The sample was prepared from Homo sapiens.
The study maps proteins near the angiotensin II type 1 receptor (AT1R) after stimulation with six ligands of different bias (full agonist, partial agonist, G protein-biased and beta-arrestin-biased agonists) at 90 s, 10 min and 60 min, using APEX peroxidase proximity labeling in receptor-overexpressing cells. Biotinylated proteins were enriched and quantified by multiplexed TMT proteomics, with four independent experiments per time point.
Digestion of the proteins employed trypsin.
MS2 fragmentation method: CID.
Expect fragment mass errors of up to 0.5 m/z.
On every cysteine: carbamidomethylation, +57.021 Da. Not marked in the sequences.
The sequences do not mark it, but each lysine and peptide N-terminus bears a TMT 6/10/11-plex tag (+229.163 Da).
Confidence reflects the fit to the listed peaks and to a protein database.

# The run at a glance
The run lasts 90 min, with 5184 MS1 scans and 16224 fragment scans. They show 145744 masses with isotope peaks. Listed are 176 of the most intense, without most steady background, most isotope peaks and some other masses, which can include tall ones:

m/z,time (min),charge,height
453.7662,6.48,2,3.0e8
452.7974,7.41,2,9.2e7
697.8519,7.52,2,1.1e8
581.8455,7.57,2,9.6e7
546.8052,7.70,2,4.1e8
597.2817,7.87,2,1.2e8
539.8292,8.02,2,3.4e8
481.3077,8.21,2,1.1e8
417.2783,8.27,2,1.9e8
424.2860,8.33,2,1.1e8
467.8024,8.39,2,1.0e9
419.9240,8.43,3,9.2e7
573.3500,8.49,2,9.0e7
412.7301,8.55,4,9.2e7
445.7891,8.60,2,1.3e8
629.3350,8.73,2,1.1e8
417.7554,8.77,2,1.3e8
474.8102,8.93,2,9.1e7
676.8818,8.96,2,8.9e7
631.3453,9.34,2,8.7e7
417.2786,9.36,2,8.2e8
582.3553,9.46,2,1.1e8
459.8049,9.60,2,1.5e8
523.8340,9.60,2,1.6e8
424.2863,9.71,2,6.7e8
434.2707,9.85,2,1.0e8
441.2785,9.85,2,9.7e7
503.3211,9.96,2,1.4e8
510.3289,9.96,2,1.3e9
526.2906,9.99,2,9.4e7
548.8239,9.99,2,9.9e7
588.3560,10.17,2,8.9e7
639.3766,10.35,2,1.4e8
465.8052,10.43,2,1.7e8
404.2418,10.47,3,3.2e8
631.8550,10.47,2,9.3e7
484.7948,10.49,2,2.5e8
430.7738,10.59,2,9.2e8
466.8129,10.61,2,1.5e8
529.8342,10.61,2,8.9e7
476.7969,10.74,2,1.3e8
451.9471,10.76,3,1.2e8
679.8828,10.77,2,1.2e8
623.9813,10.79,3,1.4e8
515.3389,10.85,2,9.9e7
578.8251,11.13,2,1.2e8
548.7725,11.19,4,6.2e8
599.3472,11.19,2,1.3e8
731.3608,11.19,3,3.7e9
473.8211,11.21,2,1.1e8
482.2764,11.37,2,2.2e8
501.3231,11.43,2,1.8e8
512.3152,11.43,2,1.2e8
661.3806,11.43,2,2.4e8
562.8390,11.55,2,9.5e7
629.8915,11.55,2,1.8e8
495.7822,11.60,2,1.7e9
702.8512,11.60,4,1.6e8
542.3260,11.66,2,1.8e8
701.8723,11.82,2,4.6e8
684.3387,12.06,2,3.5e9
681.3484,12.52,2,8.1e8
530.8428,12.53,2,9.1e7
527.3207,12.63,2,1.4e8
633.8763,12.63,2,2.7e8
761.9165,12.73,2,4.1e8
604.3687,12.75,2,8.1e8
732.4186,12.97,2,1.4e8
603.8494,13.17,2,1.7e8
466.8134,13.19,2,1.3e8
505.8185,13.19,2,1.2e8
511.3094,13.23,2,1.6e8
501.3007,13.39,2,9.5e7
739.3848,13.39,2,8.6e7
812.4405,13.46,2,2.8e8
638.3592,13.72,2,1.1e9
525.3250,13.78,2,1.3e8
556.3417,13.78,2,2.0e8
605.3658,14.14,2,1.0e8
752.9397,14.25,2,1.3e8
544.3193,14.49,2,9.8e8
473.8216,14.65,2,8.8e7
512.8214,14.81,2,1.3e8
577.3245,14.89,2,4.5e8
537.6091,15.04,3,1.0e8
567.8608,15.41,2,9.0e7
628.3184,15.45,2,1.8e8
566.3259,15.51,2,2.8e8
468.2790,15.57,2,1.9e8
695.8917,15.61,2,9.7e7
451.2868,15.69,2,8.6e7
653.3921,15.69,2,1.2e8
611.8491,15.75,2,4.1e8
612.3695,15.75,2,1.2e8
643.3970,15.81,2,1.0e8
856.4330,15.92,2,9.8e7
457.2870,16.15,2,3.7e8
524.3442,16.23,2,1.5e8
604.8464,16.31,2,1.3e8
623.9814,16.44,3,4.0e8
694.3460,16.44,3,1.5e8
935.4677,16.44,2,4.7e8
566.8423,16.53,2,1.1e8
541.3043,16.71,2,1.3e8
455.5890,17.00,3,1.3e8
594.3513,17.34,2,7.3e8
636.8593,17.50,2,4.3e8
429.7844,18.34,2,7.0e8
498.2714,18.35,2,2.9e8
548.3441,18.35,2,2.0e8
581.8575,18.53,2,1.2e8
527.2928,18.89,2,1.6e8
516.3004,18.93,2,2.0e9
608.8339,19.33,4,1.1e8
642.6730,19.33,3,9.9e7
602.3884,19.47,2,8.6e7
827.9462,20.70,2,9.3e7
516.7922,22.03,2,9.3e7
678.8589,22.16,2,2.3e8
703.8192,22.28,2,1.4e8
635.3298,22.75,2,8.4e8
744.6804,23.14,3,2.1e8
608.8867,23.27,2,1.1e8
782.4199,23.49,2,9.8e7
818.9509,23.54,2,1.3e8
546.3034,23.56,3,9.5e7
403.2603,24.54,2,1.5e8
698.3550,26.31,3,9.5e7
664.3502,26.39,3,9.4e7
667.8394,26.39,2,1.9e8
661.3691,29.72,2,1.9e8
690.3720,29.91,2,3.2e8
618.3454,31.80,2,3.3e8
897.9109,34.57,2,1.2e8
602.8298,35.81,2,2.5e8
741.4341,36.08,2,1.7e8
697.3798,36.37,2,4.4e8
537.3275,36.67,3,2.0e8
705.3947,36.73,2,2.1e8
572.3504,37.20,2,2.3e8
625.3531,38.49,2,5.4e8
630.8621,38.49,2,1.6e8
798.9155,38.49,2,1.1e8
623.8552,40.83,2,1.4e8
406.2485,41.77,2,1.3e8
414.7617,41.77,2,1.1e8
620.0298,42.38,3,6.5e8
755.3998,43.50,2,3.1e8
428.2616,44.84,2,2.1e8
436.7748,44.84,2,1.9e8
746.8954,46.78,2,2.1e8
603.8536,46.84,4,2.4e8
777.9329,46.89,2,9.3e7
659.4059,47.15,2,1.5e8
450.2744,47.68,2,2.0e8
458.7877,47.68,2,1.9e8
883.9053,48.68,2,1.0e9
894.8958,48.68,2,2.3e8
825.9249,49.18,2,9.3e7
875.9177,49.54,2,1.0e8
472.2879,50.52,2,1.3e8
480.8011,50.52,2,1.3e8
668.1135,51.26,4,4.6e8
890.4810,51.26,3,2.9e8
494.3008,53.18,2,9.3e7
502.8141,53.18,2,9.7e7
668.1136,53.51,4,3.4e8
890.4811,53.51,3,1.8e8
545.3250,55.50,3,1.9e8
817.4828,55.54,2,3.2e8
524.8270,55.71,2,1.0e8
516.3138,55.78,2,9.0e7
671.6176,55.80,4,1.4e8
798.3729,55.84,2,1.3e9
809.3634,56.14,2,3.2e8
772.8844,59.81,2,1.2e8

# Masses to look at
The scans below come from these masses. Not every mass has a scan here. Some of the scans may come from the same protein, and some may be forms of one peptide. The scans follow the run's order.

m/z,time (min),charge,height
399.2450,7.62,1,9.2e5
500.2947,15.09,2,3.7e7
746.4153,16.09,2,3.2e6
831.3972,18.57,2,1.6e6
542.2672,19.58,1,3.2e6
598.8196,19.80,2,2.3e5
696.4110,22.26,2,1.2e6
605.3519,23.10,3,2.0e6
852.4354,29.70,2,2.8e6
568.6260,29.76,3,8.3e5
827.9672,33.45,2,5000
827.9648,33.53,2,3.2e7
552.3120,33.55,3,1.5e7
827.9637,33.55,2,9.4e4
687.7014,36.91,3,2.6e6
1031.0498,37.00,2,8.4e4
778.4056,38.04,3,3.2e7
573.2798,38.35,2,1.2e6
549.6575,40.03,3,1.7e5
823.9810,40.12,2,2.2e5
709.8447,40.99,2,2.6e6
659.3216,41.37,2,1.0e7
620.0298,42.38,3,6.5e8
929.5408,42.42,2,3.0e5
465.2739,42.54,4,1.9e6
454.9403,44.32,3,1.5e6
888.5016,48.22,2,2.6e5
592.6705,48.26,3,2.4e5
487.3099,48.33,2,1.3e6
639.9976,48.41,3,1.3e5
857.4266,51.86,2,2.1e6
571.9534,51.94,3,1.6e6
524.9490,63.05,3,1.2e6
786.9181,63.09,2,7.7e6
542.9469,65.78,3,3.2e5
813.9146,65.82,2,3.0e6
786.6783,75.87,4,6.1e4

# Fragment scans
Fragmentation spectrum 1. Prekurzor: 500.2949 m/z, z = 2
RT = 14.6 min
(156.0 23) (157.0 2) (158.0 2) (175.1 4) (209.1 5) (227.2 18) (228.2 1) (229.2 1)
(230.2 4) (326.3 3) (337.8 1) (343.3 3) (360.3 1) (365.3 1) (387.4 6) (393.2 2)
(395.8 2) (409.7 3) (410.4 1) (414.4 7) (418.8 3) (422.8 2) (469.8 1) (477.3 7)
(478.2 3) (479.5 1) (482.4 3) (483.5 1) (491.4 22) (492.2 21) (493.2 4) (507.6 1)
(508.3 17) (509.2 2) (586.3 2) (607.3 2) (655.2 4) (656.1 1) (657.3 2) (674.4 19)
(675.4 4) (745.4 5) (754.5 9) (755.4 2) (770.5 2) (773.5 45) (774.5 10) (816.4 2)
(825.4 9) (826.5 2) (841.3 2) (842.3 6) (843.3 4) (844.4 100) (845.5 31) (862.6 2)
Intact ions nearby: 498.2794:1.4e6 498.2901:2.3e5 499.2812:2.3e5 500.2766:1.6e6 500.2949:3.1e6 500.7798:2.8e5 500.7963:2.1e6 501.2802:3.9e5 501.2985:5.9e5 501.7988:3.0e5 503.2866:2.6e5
Ions assigned: y1 +H at 156.0; y2 +A at 227.2; y5 +PYV at 586.3; b1 +I at 343.3; b2 +A at 414.4; b4 +PY at 674.4; b5 +V at 773.5; b6 +A at 844.4; y2-H2O at 209.1; precursor-H2O 2+ at 491.4; b4 13C at 675.4; b5 13C at 774.5; b6 13C at 845.5
Peptide call: IAPYVAH
Confidence: confident
Source protein: Pyruvate carboxylase, mitochondrial (PC, P11498)

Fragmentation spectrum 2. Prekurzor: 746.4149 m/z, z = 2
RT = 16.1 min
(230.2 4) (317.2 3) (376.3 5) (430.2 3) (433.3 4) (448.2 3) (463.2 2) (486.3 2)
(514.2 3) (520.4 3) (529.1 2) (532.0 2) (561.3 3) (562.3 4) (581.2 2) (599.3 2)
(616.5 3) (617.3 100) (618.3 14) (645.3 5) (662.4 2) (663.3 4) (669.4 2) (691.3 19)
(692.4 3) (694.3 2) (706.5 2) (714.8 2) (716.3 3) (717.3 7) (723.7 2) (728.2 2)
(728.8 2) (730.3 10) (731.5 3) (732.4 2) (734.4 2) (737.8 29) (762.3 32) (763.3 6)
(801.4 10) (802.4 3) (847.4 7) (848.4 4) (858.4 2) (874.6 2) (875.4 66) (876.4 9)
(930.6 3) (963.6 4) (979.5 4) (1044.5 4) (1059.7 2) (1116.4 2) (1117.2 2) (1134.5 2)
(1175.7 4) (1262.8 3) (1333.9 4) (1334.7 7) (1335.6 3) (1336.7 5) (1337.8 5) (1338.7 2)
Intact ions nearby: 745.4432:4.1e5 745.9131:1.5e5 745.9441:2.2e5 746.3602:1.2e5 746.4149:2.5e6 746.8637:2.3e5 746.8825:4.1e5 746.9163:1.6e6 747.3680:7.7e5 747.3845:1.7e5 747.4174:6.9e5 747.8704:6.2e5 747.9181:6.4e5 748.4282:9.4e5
Ions assigned: y1 +K at 376.3; y2 +G at 433.3; y4 +PS at 617.3; y5 +I at 730.3; y6 +A at 801.4; y7 +E at 930.6; y8 +N at 1044.5; y9 +M at 1175.7; b1 +S at 317.2; b2 +M at 448.2; b3 +N at 562.3; b4 +E at 691.3; b5 +A at 762.3; b6 +I at 875.4; b2-H2O at 430.2; b6-NH3 at 858.4; a4 at 663.3; a6 at 847.4; y4 13C at 618.3; b4 13C at 692.4; y5 13C at 731.5; b5 13C at 763.3; y6 13C at 802.4; b6 13C at 876.4
Peptide call: SMNEAIPSGK
Confidence: confident
Source protein: Kin of IRRE-like protein 1 (KIRREL1, Q96J84)

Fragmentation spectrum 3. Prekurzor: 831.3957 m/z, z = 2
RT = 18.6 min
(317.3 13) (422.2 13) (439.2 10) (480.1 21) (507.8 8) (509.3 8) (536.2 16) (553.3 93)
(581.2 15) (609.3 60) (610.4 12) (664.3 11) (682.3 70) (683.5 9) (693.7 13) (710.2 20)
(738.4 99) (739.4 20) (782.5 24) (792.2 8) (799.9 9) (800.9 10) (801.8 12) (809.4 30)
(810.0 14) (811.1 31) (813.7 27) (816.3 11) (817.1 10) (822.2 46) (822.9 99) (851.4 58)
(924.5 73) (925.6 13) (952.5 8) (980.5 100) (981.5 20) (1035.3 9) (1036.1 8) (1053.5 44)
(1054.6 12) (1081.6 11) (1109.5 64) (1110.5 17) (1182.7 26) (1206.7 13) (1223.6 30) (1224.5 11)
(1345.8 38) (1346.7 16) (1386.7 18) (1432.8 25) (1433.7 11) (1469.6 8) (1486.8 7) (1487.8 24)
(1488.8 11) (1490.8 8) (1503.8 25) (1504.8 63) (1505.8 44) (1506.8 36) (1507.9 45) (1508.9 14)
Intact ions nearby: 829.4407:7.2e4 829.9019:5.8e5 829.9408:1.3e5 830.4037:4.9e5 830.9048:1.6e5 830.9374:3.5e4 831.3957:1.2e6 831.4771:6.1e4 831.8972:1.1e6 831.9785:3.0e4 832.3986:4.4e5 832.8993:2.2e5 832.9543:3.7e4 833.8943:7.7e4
Ions assigned: y3 +YTR at 439.2; y4 +N at 553.3; y5 +E at 682.3; y7 +LE at 924.5; y8 +E at 1053.5; y9 +E at 1182.7; y10 +Y at 1345.8; b1 +S at 317.3; b3 +YE at 609.3; b4 +E at 738.4; b5 +L at 851.4; b6 +E at 980.5; b7 +E at 1109.5; b8 +N at 1223.6; b9 +Y at 1386.7; b10 +T at 1487.8; y3-NH3 at 422.2; y4-NH3 at 536.2; b10-H2O at 1469.6; a3 at 581.2; a6 at 952.5; y5-H2O or y10-H2O 2+ at 664.3; precursor-H2O 2+ at 822.2; b3 13C at 610.4; y5 13C at 683.5; b4 13C at 739.4; y7 13C at 925.6; b6 13C at 981.5; y8 13C at 1054.6; b7 13C at 1110.5; b8 13C at 1224.5; y10 13C at 1346.7; b10 13C at 1488.8
Peptide call: SYEELEENYTR
Confidence: confident
Source protein: Pyruvate carboxylase, mitochondrial (PC, P11498)

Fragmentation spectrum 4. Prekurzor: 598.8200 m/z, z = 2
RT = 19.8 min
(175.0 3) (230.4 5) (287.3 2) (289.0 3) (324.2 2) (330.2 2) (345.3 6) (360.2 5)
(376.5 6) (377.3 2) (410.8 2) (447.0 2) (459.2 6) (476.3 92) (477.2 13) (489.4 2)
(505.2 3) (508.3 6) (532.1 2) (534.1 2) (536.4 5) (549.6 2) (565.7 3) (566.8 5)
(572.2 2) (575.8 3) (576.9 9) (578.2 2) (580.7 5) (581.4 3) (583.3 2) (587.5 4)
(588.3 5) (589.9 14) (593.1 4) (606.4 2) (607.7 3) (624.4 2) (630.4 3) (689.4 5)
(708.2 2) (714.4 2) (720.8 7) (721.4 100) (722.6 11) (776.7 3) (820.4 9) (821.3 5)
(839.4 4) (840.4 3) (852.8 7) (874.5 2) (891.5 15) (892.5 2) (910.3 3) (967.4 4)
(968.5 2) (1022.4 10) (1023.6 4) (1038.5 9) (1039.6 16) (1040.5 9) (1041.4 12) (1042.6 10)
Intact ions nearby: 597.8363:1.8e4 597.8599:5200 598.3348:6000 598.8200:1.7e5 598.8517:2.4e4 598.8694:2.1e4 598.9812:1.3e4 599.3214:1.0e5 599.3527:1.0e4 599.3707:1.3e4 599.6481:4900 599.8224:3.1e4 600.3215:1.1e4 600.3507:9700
Ions assigned: y1 +R at 175.0; y4 +VAM at 476.3; y7 +TFD at 839.4; y8 +A at 910.3; b1 +G at 287.3; b4 +ATF at 606.4; b5 +D at 721.4; b6 +V at 820.4; b7 +A at 891.5; b8 +M at 1022.4; y3-NH3 at 360.2; b4-H2O at 588.3; a2 at 330.2; precursor-H2O 2+ at 589.9; y4 13C at 477.2; b5 13C at 722.6; y7 13C at 840.4; b8 13C at 1023.6
Peptide call: GATFDVAMR
Confidence: confident
Source protein: Pyruvate carboxylase, mitochondrial (PC, P11498)

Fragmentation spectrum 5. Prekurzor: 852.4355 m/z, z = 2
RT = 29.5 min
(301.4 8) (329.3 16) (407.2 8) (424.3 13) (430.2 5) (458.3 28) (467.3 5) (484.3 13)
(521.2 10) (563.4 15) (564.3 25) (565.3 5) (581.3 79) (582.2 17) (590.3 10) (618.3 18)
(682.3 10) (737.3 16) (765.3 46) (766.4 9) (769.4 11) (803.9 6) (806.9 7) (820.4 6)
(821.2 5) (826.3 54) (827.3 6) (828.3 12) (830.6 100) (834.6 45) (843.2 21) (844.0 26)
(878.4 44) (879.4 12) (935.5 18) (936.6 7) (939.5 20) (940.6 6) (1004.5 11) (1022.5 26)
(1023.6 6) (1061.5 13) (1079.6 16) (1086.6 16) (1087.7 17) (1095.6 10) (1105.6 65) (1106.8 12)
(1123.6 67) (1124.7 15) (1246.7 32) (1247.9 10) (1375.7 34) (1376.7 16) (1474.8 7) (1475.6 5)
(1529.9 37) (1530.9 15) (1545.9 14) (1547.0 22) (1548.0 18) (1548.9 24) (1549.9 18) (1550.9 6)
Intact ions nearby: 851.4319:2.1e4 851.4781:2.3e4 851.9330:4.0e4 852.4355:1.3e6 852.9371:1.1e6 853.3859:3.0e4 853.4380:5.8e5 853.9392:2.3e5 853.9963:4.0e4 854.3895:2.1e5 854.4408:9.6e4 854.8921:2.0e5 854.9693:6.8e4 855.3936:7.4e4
Ions assigned: y4 at 484.3; y5 +P at 581.3; y6 +T at 682.3; y7 +S at 769.4; y8 +G at 826.3; y9 +I at 939.5; y10 +F at 1086.6; y11 +C at 1246.7; y12 +E at 1375.7; b1 +V at 329.3; b2 +E at 458.3; b3 +C at 618.3; b4 +F at 765.3; b5 +I at 878.4; b6 +G at 935.5; b7 +S at 1022.5; b8 +T at 1123.6; b12 at 1529.9; y4-NH3 at 467.3; y5-H2O at 563.4; y5-NH3 at 564.3; b7-H2O at 1004.5; a2 at 430.2; a3 at 590.3; a4 at 737.3; precursor-H2O 2+ at 843.2; y5-NH3 13C at 565.3; y5 13C at 582.2; b4 13C at 766.4; y8 13C at 827.3; b5 13C at 879.4; b6 13C at 936.6; y9 13C at 940.6; b7 13C at 1023.6; b8 13C at 1124.7; y11 13C at 1247.9; y12 13C at 1376.7; b12 13C at 1530.9
Peptide call: VECFIGSTPPPDR
Confidence: confident
Source protein: Kin of IRRE-like protein 1 (KIRREL1, Q96J84)

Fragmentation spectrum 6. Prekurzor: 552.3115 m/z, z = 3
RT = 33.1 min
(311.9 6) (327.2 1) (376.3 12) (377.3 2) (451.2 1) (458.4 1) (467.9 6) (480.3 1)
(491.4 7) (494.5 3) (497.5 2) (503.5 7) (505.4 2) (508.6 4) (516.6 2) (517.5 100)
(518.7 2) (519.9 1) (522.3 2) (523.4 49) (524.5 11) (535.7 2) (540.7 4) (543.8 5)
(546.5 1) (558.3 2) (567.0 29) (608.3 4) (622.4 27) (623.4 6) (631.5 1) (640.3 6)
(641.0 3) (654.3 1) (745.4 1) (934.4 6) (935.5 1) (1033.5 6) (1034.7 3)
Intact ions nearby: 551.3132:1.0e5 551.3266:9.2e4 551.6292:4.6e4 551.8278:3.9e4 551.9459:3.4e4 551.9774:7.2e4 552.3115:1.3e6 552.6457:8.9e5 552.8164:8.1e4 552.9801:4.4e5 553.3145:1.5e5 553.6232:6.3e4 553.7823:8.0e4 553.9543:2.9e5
Ions assigned: y1 +K at 376.3; y2 +F at 523.4; y3 +V at 622.4; y3 2+ at 311.9; b3 +TNY at 608.3; b6 +PDN at 934.4; b6 2+ at 467.9; b7 +V at 1033.5; b7 2+ at 517.5; b8 2+ +V at 567.0; b9 2+ +F at 640.3; y1 13C at 377.3; y3 13C at 623.4; b6 13C at 935.5; b7 13C at 1034.7
Peptide call: TNYPDNVVFK
Confidence: confident
Source protein: Pyruvate carboxylase, mitochondrial (PC, P11498)

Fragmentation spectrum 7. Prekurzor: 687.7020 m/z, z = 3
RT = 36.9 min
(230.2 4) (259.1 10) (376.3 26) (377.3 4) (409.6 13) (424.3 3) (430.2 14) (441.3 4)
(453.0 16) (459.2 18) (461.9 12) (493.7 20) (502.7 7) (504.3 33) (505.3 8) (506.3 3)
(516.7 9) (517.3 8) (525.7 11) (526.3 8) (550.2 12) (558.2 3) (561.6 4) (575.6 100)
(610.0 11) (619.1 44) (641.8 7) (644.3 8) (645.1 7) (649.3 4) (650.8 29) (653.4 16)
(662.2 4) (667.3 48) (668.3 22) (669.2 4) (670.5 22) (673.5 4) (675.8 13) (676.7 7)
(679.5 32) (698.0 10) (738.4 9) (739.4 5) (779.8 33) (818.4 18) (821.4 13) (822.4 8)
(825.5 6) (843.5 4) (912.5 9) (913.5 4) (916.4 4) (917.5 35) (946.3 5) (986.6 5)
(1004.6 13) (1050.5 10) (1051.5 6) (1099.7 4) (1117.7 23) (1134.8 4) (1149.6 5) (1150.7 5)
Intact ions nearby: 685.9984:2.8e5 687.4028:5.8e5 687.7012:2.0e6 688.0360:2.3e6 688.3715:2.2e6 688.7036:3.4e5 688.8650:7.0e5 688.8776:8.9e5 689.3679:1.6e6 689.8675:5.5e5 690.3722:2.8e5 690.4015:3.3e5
Ions assigned: y1 +K at 376.3; y2 +Q at 504.3; y3 +Y at 667.3; y4 +A at 738.4; y5 +S at 825.5; y6 +S at 912.5; y10 2+ at 670.5; b5 at 821.4; b6 2+ +T at 461.9; b7 +Q at 1050.5; b7 2+ at 525.7; b8 +V at 1149.6; b8 2+ at 575.6; b9 2+ +S at 619.1; b11 2+ +SA at 698.0; b12 2+ +Y at 779.8; b13 2+ +Q at 843.5; y3-H2O at 649.3; b7-H2O 2+ at 516.7; b9-H2O 2+ at 610.0; b10-H2O 2+ at 653.4; y1 13C at 377.3; y2 13C at 505.3; y3 13C at 668.3; y4 13C at 739.4; b5 13C at 822.4; y6 13C at 913.5; b7 13C at 1051.5
Peptide call: TFEDVTQVSSAYQK
Confidence: confident
Source protein: Src substrate cortactin (CTTN, Q14247)

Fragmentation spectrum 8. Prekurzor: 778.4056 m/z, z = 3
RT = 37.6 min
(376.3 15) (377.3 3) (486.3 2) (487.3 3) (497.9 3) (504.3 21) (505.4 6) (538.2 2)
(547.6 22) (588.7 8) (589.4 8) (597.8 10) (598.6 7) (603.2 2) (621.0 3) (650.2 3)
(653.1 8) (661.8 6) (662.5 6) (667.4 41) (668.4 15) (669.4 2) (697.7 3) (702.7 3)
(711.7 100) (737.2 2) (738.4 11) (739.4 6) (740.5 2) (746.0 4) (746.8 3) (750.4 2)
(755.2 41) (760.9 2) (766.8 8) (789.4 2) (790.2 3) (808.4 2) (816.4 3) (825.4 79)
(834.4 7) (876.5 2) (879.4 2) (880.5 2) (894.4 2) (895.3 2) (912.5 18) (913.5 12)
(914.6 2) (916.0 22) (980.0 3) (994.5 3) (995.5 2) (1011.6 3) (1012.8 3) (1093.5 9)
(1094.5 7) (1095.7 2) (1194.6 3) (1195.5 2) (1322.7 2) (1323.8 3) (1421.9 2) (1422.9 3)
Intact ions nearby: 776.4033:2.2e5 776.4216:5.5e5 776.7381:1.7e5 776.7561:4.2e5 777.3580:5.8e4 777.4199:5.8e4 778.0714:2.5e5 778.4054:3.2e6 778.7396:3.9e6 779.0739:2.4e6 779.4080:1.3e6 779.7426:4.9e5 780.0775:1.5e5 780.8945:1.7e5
Compared with scan 7, this peptide measures about 272.11 Da heavier. Recurring here: scan 7's y1, y2, y3, y4, y5 and y6. Moved by the same mass, divided by the ion's charge: that scan's b5 to 1093.5 (b8 here), b6 2+ to 597.8 (b9 2+ here), b8 2+ to 711.7 (b11 2+ here), b9 2+ to 755.2 (b12 2+ here).
Ions assigned: y1 +K at 376.3; y2 +Q at 504.3; y3 +Y at 667.4; y4 +A at 738.4; y5 +S at 825.4; y6 +S at 912.5; y7 +V at 1011.6; y9 2+ +TQ at 621.0; b4 at 603.2; b5 +F at 750.4; b6 +E at 879.4; b7 +D at 994.5; b8 +V at 1093.5; b8 2+ at 547.6; b9 +T at 1194.6; b9 2+ at 597.8; b11 2+ +QV at 711.7; b12 2+ +S at 755.2; y2-NH3 at 487.3; b9-H2O 2+ at 588.7; b12-H2O 2+ at 746.0; y1 13C at 377.3; y2 13C at 505.4; y3 13C at 668.4; y4 13C at 739.4; b6 13C at 880.5; y6 13C at 913.5; b8 13C at 1094.5; b9 13C at 1195.5
Peptide call: NASTFEDVTQVSSAYQK
Confidence: confident
Source protein: Src substrate cortactin (CTTN, Q14247)

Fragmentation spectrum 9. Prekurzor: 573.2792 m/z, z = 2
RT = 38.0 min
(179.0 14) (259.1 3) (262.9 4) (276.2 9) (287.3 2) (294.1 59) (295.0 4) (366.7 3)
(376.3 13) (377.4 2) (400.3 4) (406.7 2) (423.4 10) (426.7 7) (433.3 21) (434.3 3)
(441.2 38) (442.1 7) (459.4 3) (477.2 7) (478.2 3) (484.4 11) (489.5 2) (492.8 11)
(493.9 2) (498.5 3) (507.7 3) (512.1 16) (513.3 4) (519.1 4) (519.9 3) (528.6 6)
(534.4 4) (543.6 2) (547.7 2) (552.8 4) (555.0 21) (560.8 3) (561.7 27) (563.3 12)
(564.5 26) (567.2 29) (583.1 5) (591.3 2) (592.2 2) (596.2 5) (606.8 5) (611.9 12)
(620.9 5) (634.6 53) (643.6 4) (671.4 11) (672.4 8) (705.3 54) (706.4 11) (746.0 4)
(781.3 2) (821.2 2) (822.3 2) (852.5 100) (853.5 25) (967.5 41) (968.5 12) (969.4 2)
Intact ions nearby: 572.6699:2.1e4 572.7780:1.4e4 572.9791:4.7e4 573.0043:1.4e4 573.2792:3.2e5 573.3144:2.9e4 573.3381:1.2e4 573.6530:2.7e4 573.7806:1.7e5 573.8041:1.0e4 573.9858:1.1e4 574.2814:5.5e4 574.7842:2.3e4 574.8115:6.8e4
Ions assigned: y1 +C at 179.0; y2 +D at 294.1; y3 +F at 441.2; y4 +A at 512.1; y5 +A at 583.1; b1 +G at 287.3; b2 +L at 400.3; b3 +Y at 563.3; b4 +A at 634.6; b5 +A at 705.3; b6 +F at 852.5; b7 +D at 967.5; a1 at 259.1; precursor-H2O 2+ at 564.5; y3 13C at 442.1; y4 13C at 513.3; b5 13C at 706.4; b6 13C at 853.5; b7 13C at 968.5
Peptide call: GLYAAFDC
Confidence: confident
Source protein: Pyruvate carboxylase, mitochondrial (PC, P11498)

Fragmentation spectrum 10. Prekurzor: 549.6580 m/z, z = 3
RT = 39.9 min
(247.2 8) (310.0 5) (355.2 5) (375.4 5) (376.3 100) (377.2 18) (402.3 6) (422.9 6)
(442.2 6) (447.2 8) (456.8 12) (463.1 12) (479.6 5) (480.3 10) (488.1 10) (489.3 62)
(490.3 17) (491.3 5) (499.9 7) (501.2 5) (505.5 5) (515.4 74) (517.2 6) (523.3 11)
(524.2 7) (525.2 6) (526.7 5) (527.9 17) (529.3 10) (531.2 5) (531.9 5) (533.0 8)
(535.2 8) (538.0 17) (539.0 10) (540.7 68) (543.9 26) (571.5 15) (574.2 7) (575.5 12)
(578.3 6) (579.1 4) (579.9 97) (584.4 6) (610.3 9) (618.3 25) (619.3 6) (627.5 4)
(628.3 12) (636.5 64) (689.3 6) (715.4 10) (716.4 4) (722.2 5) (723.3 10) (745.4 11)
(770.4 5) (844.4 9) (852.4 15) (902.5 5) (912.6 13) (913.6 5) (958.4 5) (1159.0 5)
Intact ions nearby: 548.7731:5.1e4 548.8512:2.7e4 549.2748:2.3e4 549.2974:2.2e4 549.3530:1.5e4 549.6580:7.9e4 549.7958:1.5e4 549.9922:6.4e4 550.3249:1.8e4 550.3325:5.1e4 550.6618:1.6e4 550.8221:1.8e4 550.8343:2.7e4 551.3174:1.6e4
Ions assigned: y1 +K at 376.3; y2 +L at 489.3; y3 +E at 618.3; y4 +A at 689.3; y5 2+ +N at 402.3; b3 +QIL at 584.4; b4 +M at 715.4; b5 +E at 844.4; b5 2+ at 422.9; b6 +N at 958.4; b7 2+ +A at 515.4; b8 2+ +E at 579.9; b9 2+ +L at 636.5; y7-H2O 2+ at 523.3; precursor-H2O 3+ at 543.9; y1 13C at 377.2; y2 13C at 490.3; y3 13C at 619.3; b4 13C at 716.4
Peptide call: QILMENAELK
Confidence: confident
Source protein: Afadin- and alpha-actinin-binding protein (SSX2IP, Q9Y2D8)

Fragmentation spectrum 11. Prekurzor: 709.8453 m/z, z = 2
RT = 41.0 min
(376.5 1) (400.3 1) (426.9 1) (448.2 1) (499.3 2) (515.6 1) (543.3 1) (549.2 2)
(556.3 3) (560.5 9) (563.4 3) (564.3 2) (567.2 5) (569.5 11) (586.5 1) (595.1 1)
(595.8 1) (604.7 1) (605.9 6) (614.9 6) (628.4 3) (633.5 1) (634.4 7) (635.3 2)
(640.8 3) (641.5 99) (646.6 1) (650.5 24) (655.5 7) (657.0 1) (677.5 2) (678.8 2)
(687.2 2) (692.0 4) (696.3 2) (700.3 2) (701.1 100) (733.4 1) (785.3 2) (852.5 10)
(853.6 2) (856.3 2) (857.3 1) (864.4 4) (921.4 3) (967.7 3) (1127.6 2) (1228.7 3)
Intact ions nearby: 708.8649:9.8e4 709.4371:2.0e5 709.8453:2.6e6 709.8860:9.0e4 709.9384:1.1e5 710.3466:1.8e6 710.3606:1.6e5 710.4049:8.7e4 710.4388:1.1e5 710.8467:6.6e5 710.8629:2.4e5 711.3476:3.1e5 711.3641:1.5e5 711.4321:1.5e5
Against scan 9, this peptide measures about 273.13 Da heavier. Shared peaks include that scan's b3, b4, b6 and b7. Moved by the same mass: that scan's y2 to 567.2 (y5 here), y4 to 785.3 (y7 here), y5 to 856.3 (y8 here).
Ions assigned: y5 at 567.2; y7 +AF at 785.3; y8 +A at 856.3; b3 +GLY at 563.4; b4 +A at 634.4; b6 +AF at 852.5; b7 +D at 967.7; b8 +C at 1127.6; b9 +T at 1228.7; a5 at 677.5; precursor-H2O 2+ at 701.1; b4 13C at 635.3; b6 13C at 853.6; y8 13C at 857.3
Peptide call: GLYAAFDCTAT
Confidence: confident
Source protein: Pyruvate carboxylase, mitochondrial (PC, P11498)

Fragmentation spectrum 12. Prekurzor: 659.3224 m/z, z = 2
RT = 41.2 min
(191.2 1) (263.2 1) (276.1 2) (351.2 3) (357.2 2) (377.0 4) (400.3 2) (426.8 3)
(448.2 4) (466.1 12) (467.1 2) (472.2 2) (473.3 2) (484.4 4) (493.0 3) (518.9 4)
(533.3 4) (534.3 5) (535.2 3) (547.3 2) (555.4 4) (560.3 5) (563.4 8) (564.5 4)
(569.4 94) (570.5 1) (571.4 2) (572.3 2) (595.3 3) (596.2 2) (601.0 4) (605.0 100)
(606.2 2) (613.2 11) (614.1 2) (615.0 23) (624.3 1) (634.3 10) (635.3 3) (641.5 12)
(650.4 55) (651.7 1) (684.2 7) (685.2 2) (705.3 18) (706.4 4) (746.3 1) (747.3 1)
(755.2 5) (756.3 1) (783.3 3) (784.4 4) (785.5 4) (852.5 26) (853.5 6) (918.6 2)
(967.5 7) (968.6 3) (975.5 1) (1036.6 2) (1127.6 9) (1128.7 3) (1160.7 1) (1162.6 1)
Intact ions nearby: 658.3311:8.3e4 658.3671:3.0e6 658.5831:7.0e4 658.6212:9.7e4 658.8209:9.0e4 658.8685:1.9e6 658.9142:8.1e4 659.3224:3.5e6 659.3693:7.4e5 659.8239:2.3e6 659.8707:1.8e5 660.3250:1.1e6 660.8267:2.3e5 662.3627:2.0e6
Against scan 11, the neutral mass is about 101.05 Da lighter. Shared peaks include that scan's b3, b4, b6, b7 and b8. Shifted by that mass: that scan's y5 to 466.1 (y4 here), y7 to 684.2 (y6 here), y8 to 755.2 (y7 here).
Ions assigned: y3 +CTA at 351.2; y4 +D at 466.1; y5 +F at 613.2; y6 +A at 684.2; y7 +A at 755.2; b3 +GLY at 563.4; b4 +A at 634.3; b5 +A at 705.3; b6 +F at 852.5; b7 +D at 967.5; b8 +C at 1127.6; y4-H2O at 448.2; y5-H2O at 595.3; precursor-H2O 2+ at 650.4; y4 13C at 467.1; y5-H2O 13C at 596.2; y5 13C at 614.1; b4 13C at 635.3; y6 13C at 685.2; b5 13C at 706.4; y7 13C at 756.3; b6 13C at 853.5; b7 13C at 968.6; b8 13C at 1128.7
Peptide call: GLYAAFDCTA
Confidence: confident
Source protein: Pyruvate carboxylase, mitochondrial (PC, P11498)

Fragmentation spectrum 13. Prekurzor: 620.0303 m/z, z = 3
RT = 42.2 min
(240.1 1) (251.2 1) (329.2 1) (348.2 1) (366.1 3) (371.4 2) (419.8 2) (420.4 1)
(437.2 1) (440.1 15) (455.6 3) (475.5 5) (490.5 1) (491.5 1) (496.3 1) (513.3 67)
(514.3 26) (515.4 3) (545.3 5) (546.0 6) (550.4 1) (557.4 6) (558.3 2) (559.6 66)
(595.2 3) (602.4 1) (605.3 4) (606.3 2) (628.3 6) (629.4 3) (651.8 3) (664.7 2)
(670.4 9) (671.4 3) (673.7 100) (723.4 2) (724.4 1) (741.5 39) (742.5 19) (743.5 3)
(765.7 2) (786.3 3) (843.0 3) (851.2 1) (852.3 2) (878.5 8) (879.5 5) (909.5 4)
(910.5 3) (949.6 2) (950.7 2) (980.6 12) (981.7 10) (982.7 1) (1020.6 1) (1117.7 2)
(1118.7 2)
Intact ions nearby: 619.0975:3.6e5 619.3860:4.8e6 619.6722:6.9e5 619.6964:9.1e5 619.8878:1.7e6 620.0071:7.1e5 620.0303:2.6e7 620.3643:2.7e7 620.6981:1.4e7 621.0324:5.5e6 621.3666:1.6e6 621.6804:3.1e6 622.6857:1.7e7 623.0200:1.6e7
Ions assigned: y4 at 513.3; y5 +D at 628.3; y7 +HL at 878.5; y7 2+ at 440.1; y8 2+ +A at 475.5; y9 +A at 1020.6; b1 +V at 329.2; b3 +VE at 557.4; b4 +I at 670.4; b7 +APA at 909.5; b8 +A at 980.6; b11 2+ +HLD at 673.7; b14 2+ +PQL at 843.0; y10 2+ or b9 2+ at 559.6; y6 or b5 at 741.5; y4 13C at 514.3; b3 13C at 558.3; y5 13C at 629.4; b4 13C at 671.4; y7 13C at 879.5; b7 13C at 910.5; b8 13C at 981.7
Peptide call: VVEIAPAAHLDPQLR
Confidence: confident
Source protein: Pyruvate carboxylase, mitochondrial (PC, P11498)

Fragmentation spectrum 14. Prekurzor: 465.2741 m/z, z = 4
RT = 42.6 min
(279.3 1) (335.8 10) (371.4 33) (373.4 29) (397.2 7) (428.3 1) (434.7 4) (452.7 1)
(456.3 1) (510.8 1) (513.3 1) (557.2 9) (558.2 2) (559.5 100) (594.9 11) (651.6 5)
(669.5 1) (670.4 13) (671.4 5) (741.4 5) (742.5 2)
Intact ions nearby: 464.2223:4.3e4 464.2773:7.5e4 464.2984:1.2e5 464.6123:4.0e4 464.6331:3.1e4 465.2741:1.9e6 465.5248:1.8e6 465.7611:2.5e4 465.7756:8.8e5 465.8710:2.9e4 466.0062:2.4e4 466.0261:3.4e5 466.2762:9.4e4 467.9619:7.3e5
The same neutral mass as scan 13, at another charge and at about the same time. Shared peaks include scan 13's b3, b4 and y4.
Ions assigned: y4 at 513.3; y10 3+ at 373.4; y11 2+ +A at 594.9; y11 3+ at 397.2; y12 2+ +I at 651.6; y12 3+ at 434.7; b2 +VV at 428.3; b3 +E at 557.2; b4 +I at 670.4; b4 2+ at 335.8; y6 2+ or b5 2+ at 371.4; y10 2+ or b9 2+ at 559.5; b3 13C at 558.2; b4 13C at 671.4
Peptide call: VVEIAPAAHLDPQLR
Confidence: confident
Source protein: Pyruvate carboxylase, mitochondrial (PC, P11498)

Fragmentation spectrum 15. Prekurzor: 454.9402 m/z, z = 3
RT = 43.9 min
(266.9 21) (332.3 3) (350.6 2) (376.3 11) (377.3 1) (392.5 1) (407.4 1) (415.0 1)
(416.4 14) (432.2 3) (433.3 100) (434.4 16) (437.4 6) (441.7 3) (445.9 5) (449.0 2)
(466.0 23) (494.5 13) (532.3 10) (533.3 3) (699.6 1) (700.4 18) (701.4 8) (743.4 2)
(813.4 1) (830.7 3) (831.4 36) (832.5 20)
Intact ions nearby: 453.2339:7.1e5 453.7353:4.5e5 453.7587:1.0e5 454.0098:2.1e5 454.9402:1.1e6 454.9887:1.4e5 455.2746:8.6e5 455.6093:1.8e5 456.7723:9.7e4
Ions assigned: y1 +K at 376.3; y2 +G at 433.3; y3 +V at 532.3; y3 2+ at 266.9; y4 2+ +M at 332.3; b4 at 700.4; b5 +M at 831.4; b5 2+ at 416.4; b6 2+ +V at 466.0; b7 2+ +G at 494.5; precursor-H2O 3+ at 449.0; y1 13C at 377.3; y2 13C at 434.4; y3 13C at 533.3; b4 13C at 701.4; b5 13C at 832.5
Peptide call: LIDEMVGK
Confidence: confident
Source protein: Protein XRP2 (RP2, O75695)

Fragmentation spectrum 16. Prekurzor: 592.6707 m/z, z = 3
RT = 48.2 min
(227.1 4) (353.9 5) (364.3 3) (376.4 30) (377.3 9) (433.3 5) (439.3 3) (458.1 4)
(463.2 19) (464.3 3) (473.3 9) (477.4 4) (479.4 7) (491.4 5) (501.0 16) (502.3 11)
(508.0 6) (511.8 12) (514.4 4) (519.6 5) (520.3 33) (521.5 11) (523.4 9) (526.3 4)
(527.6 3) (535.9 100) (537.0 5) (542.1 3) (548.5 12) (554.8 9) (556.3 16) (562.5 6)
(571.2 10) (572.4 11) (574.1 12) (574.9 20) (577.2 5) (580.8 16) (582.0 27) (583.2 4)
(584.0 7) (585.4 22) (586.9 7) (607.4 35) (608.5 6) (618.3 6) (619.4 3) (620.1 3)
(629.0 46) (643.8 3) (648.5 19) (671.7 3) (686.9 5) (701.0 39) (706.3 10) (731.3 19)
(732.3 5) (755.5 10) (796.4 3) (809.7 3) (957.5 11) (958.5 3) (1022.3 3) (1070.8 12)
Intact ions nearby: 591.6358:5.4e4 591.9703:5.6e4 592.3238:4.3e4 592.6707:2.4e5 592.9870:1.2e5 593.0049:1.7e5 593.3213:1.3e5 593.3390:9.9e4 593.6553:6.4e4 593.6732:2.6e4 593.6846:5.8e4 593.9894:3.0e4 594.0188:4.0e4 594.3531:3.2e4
Ions assigned: y1 +K at 376.4; y2 +S at 463.2; y3 +G at 520.3; y4 +S at 607.4; y5 +V at 706.3; y5 2+ at 353.9; y8 2+ +PEI at 523.4; b3 +EVC at 618.3; b4 +I at 731.3; b6 +PE at 957.5; b6 2+ at 479.4; b7 +I at 1070.8; b7 2+ at 535.9; b8 2+ +V at 585.4; b9 2+ +S at 629.0; b11 2+ +GS at 701.0; y3-H2O at 502.3; b10-H2O 2+ at 648.5; y1 13C at 377.3; y2 13C at 464.3; y4 13C at 608.5; b3 13C at 619.4; b4 13C at 732.3; b6 13C at 958.5
Peptide call: EVCIPEIVSGSK
Confidence: confident
Source protein: Storkhead-box protein 2 (STOX2, Q9P2F5)

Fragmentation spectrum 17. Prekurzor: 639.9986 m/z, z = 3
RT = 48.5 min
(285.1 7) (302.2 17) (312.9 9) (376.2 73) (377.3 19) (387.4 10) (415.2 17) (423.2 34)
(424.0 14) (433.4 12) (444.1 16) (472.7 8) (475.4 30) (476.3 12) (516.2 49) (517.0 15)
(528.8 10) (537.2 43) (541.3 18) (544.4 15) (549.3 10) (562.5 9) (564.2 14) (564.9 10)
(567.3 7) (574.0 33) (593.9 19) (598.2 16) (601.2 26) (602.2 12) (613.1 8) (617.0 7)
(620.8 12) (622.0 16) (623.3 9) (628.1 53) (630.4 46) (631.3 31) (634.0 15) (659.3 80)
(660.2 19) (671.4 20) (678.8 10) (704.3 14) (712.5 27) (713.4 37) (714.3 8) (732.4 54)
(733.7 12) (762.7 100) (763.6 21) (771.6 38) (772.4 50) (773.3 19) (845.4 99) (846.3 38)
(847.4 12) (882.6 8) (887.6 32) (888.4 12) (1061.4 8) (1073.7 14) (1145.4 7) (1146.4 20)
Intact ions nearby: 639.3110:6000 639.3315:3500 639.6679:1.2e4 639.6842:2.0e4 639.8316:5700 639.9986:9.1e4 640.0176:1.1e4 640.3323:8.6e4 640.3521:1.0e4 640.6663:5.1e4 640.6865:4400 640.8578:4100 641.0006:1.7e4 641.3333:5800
Ions assigned: y1 +K at 376.2; y5 at 845.4; y5 2+ at 423.2; y6 2+ +V at 472.7; y7 2+ +S at 516.2; y9 +GG at 1145.4; y10 2+ +V at 623.3; y12 2+ +HC at 771.6; b4 2+ at 387.4; b6 2+ +GG at 444.1; b8 2+ +SV at 537.2; b9 2+ +Q at 601.2; b10 2+ +D at 659.3; precursor-H2O 3+ at 634.0; y5 13C at 846.3
Peptide call: FHCVGGSVQDPEK
Confidence: confident
Source protein: Neuroendocrine convertase 2 (PCSK2, P16519)

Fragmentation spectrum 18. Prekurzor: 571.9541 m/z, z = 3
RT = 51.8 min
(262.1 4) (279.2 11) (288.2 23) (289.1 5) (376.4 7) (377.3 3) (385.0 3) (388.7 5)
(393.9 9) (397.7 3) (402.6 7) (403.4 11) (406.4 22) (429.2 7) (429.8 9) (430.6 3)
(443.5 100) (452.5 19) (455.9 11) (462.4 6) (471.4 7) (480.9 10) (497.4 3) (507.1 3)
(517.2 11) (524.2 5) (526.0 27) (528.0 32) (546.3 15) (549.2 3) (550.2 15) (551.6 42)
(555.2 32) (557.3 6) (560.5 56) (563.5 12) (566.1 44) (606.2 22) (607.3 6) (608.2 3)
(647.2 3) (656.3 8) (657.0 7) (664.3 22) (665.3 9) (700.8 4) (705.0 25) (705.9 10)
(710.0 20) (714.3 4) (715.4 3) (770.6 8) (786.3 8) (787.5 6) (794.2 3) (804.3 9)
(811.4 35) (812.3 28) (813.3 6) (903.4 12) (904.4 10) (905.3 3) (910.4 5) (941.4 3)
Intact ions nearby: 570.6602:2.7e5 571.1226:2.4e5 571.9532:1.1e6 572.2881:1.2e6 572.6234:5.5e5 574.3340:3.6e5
Ions assigned: y2 +IR at 288.2; y4 +FD at 550.2; y5 +N at 664.3; y6 +F at 811.4; y6 2+ at 406.4; y7 +V at 910.4; y7 2+ at 455.9; y9 2+ +PT at 555.2; b3 +DCT at 606.2; b5 +PT at 804.3; b6 +V at 903.4; b6 2+ at 452.5; b7 2+ +F at 526.0; b9 2+ +NF at 656.3; b5-H2O at 786.3; b6-H2O 2+ at 443.5; b10-H2O 2+ at 705.0; precursor-H2O 3+ at 566.1; b3 13C at 607.3; y5 13C at 665.3
Peptide call: DCTPTVFNFDIR
Confidence: confident
Source protein: Fibroblast growth factor receptor substrate 2 (FRS2, Q8WU20)

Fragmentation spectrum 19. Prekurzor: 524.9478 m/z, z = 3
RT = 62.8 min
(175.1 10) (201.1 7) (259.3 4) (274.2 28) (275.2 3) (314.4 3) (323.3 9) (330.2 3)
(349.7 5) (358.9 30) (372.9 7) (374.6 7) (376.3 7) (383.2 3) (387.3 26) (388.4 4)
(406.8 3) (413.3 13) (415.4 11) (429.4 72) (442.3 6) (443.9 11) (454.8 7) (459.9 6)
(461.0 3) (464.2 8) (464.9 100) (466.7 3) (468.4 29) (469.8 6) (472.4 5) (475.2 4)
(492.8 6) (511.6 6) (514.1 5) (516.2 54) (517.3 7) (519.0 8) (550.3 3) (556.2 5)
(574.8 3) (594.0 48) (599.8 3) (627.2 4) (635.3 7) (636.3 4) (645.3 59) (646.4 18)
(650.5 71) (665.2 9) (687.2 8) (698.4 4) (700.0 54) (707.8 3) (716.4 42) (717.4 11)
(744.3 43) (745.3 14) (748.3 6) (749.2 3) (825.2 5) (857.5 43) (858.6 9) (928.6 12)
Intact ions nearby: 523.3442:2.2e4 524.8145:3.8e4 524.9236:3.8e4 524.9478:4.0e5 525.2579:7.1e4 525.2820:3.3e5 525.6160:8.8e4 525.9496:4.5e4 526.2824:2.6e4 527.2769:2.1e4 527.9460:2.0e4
Ions assigned: y1 +R at 175.1; y2 +V at 274.2; y3 +L at 387.3; y4 +E at 516.2; y5 +E at 645.3; y5 2+ at 323.3; y6 +A at 716.4; y6 2+ at 358.9; y7 2+ +L at 415.4; y8 2+ +G at 443.9; b2 +YY at 556.2; b4 +MG at 744.3; b5 +L at 857.5; b5 2+ at 429.4; b6 +A at 928.6; b6 2+ at 464.9; b8 2+ +EE at 594.0; b9 2+ +L at 650.5; b10 2+ +V at 700.0; y6-H2O at 698.4; y3 13C at 388.4; y4 13C at 517.3; y5 13C at 646.4; y6 13C at 717.4; b4 13C at 745.3; b5 13C at 858.6
Peptide call: YYMGLAEELVR
Confidence: confident
Source protein: Pyruvate carboxylase, mitochondrial (PC, P11498)

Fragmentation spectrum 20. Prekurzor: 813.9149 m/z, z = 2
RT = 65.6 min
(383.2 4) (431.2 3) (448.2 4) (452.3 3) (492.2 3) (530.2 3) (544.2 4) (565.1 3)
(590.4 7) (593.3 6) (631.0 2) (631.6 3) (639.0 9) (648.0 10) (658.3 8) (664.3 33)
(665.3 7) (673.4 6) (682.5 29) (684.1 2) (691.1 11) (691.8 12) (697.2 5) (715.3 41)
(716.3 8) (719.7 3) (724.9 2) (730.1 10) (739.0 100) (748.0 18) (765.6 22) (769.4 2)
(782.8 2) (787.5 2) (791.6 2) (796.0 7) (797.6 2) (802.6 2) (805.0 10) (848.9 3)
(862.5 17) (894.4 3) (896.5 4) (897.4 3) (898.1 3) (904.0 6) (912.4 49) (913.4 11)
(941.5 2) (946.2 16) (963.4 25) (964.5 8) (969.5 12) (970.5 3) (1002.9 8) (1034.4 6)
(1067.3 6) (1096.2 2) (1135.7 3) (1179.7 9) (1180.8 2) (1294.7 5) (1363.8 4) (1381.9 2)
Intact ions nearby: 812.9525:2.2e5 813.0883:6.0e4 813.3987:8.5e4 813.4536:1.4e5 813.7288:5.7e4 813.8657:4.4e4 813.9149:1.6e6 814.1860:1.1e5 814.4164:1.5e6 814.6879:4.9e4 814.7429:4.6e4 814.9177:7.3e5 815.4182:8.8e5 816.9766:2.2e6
Ions assigned: y4 at 448.2; y6 +PL at 658.3; y7 +G at 715.3; y8 +F at 862.5; y9 +T at 963.4; y11 +TA at 1135.7; b2 +DF at 492.2; b3 +T at 593.3; b4 +A at 664.3; b5 +T at 765.6; b6 +F at 912.4; b7 +G at 969.5; b9 +PL at 1179.7; b10 +D at 1294.7; y4-NH3 at 431.2; y5-NH3 at 544.2; b6-H2O at 894.4; a7 at 941.5; precursor-H2O 2+ at 805.0; b4 13C at 665.3; y7 13C at 716.3; b6 13C at 913.4; y9 13C at 964.5; b7 13C at 970.5; b9 13C at 1180.8
Peptide call: DFTATFGPLDSLN
Confidence: confident
Source protein: Pyruvate carboxylase, mitochondrial (PC, P11498)

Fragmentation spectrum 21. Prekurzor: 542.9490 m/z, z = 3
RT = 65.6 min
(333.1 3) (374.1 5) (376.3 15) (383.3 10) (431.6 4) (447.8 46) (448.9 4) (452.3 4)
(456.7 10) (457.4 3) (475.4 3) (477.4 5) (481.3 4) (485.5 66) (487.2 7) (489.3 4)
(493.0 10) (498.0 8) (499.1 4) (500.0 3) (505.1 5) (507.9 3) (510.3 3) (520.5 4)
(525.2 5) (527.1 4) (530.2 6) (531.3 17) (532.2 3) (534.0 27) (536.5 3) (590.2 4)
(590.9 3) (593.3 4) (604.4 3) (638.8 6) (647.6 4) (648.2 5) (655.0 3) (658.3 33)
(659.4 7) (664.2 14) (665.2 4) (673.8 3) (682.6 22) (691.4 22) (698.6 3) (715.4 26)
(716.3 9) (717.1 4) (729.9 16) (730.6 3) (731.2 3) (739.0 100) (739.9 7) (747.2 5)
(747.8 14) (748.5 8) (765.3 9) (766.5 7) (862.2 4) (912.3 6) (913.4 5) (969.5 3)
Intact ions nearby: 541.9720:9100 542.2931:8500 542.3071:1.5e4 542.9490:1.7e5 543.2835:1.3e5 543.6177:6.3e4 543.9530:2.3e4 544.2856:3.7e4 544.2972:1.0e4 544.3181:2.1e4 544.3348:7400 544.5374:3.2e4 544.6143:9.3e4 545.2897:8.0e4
The same neutral mass as scan 20, in a different charge state and at about the same time. Shared peaks include scan 20's b3, b4, b5, b6, b7, y6 and y7.
Ions assigned: y3 +SLN at 333.1; y6 +PLD at 658.3; y7 +G at 715.4; b3 +DFT at 593.3; b4 +A at 664.2; b5 +T at 765.3; b5 2+ at 383.3; b6 +F at 912.3; b6 2+ at 456.7; b7 +G at 969.5; b7 2+ at 485.5; b8 2+ +P at 534.0; b11 2+ +LDS at 691.4; b12 2+ +L at 747.8; b6-H2O 2+ at 447.8; b12-H2O 2+ at 739.0; y6 13C at 659.4; b4 13C at 665.2; y7 13C at 716.3
Peptide call: DFTATFGPLDSLN
Confidence: fairly confident
Source protein: Pyruvate carboxylase, mitochondrial (PC, P11498)

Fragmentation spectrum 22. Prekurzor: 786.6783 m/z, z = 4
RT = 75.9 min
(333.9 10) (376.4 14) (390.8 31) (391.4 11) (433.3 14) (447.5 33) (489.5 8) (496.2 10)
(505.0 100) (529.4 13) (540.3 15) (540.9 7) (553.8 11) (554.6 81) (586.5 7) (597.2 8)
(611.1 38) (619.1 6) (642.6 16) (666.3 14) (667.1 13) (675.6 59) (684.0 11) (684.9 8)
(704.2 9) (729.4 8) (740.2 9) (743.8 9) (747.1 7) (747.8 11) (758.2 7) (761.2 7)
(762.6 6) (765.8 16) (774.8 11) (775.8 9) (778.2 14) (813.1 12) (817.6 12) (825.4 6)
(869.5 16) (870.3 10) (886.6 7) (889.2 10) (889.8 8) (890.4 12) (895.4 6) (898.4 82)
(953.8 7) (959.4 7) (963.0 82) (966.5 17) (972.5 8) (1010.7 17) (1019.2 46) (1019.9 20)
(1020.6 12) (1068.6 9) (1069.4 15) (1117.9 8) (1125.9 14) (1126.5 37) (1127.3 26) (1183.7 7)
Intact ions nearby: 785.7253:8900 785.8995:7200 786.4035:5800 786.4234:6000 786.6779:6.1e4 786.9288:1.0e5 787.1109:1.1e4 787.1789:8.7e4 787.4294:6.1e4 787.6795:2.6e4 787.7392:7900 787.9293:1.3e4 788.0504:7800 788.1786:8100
Ions assigned: no assignments
Peptide call: no reliable match

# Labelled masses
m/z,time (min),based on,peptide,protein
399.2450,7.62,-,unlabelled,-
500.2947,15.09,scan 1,IAPYVAH,PC
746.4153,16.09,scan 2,SMNEAIPSGK,KIRREL1
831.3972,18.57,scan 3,SYEELEENYTR,PC
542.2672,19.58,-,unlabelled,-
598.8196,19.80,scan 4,GATFDVAMR,PC
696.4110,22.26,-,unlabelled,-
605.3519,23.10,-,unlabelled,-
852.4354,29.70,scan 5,VECFIGSTPPPDR,KIRREL1
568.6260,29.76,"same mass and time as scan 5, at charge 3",VECFIGSTPPPDR,KIRREL1
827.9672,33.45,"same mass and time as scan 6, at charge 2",TNYPDNVVFK,PC
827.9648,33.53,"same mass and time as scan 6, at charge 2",TNYPDNVVFK,PC
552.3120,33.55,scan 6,TNYPDNVVFK,PC
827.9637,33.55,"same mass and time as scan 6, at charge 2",TNYPDNVVFK,PC
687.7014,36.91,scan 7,TFEDVTQVSSAYQK,CTTN
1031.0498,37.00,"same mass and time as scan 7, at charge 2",TFEDVTQVSSAYQK,CTTN
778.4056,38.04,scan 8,NASTFEDVTQVSSAYQK,CTTN
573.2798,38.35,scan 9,GLYAAFDC,PC
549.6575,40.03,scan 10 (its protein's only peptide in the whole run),QILMENAELK,SSX2IP (rests on one peptide)
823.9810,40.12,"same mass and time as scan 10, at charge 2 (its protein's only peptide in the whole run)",QILMENAELK,SSX2IP (rests on one peptide)
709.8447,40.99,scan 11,GLYAAFDCTAT,PC
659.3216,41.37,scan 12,GLYAAFDCTA,PC
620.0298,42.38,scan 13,VVEIAPAAHLDPQLR,PC
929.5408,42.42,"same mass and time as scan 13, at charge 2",VVEIAPAAHLDPQLR,PC
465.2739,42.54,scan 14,VVEIAPAAHLDPQLR,PC
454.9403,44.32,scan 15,LIDEMVGK,RP2
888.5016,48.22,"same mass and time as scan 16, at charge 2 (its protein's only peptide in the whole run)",EVCIPEIVSGSK,STOX2 (rests on one peptide)
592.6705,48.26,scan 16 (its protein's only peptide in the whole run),EVCIPEIVSGSK,STOX2 (rests on one peptide)
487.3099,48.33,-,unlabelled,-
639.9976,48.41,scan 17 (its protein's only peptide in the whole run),FHCVGGSVQDPEK,PCSK2 (rests on one peptide)
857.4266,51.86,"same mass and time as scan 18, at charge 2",DCTPTVFNFDIR,FRS2
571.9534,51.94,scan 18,DCTPTVFNFDIR,FRS2
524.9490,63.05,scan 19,YYMGLAEELVR,PC
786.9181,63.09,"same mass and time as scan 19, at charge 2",YYMGLAEELVR,PC
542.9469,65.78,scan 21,DFTATFGPLDSLN,PC
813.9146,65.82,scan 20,DFTATFGPLDSLN,PC
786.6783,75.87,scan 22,unlabelled,-

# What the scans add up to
- Scans 1, 3, 4, 6, 9, 11, 12, 13, 14, 19, 20 and 21: 10 peptides of Pyruvate carboxylase, mitochondrial (PC, P11498). These scans cover residues 209-219, 274-288, 590-596, 609-617, 652-661, 722-732, 843-853 and 1022-1034 of its 1178 residues.
- Scans 2 and 5: 2 peptides of Kin of IRRE-like protein 1 (KIRREL1, Q96J84). These scans cover residues 202-211 and 411-423 of its 757 residues.
- Scans 7 and 8: 2 peptides of Src substrate cortactin (CTTN, Q14247). These scans cover residues 320-336 of its 550 residues.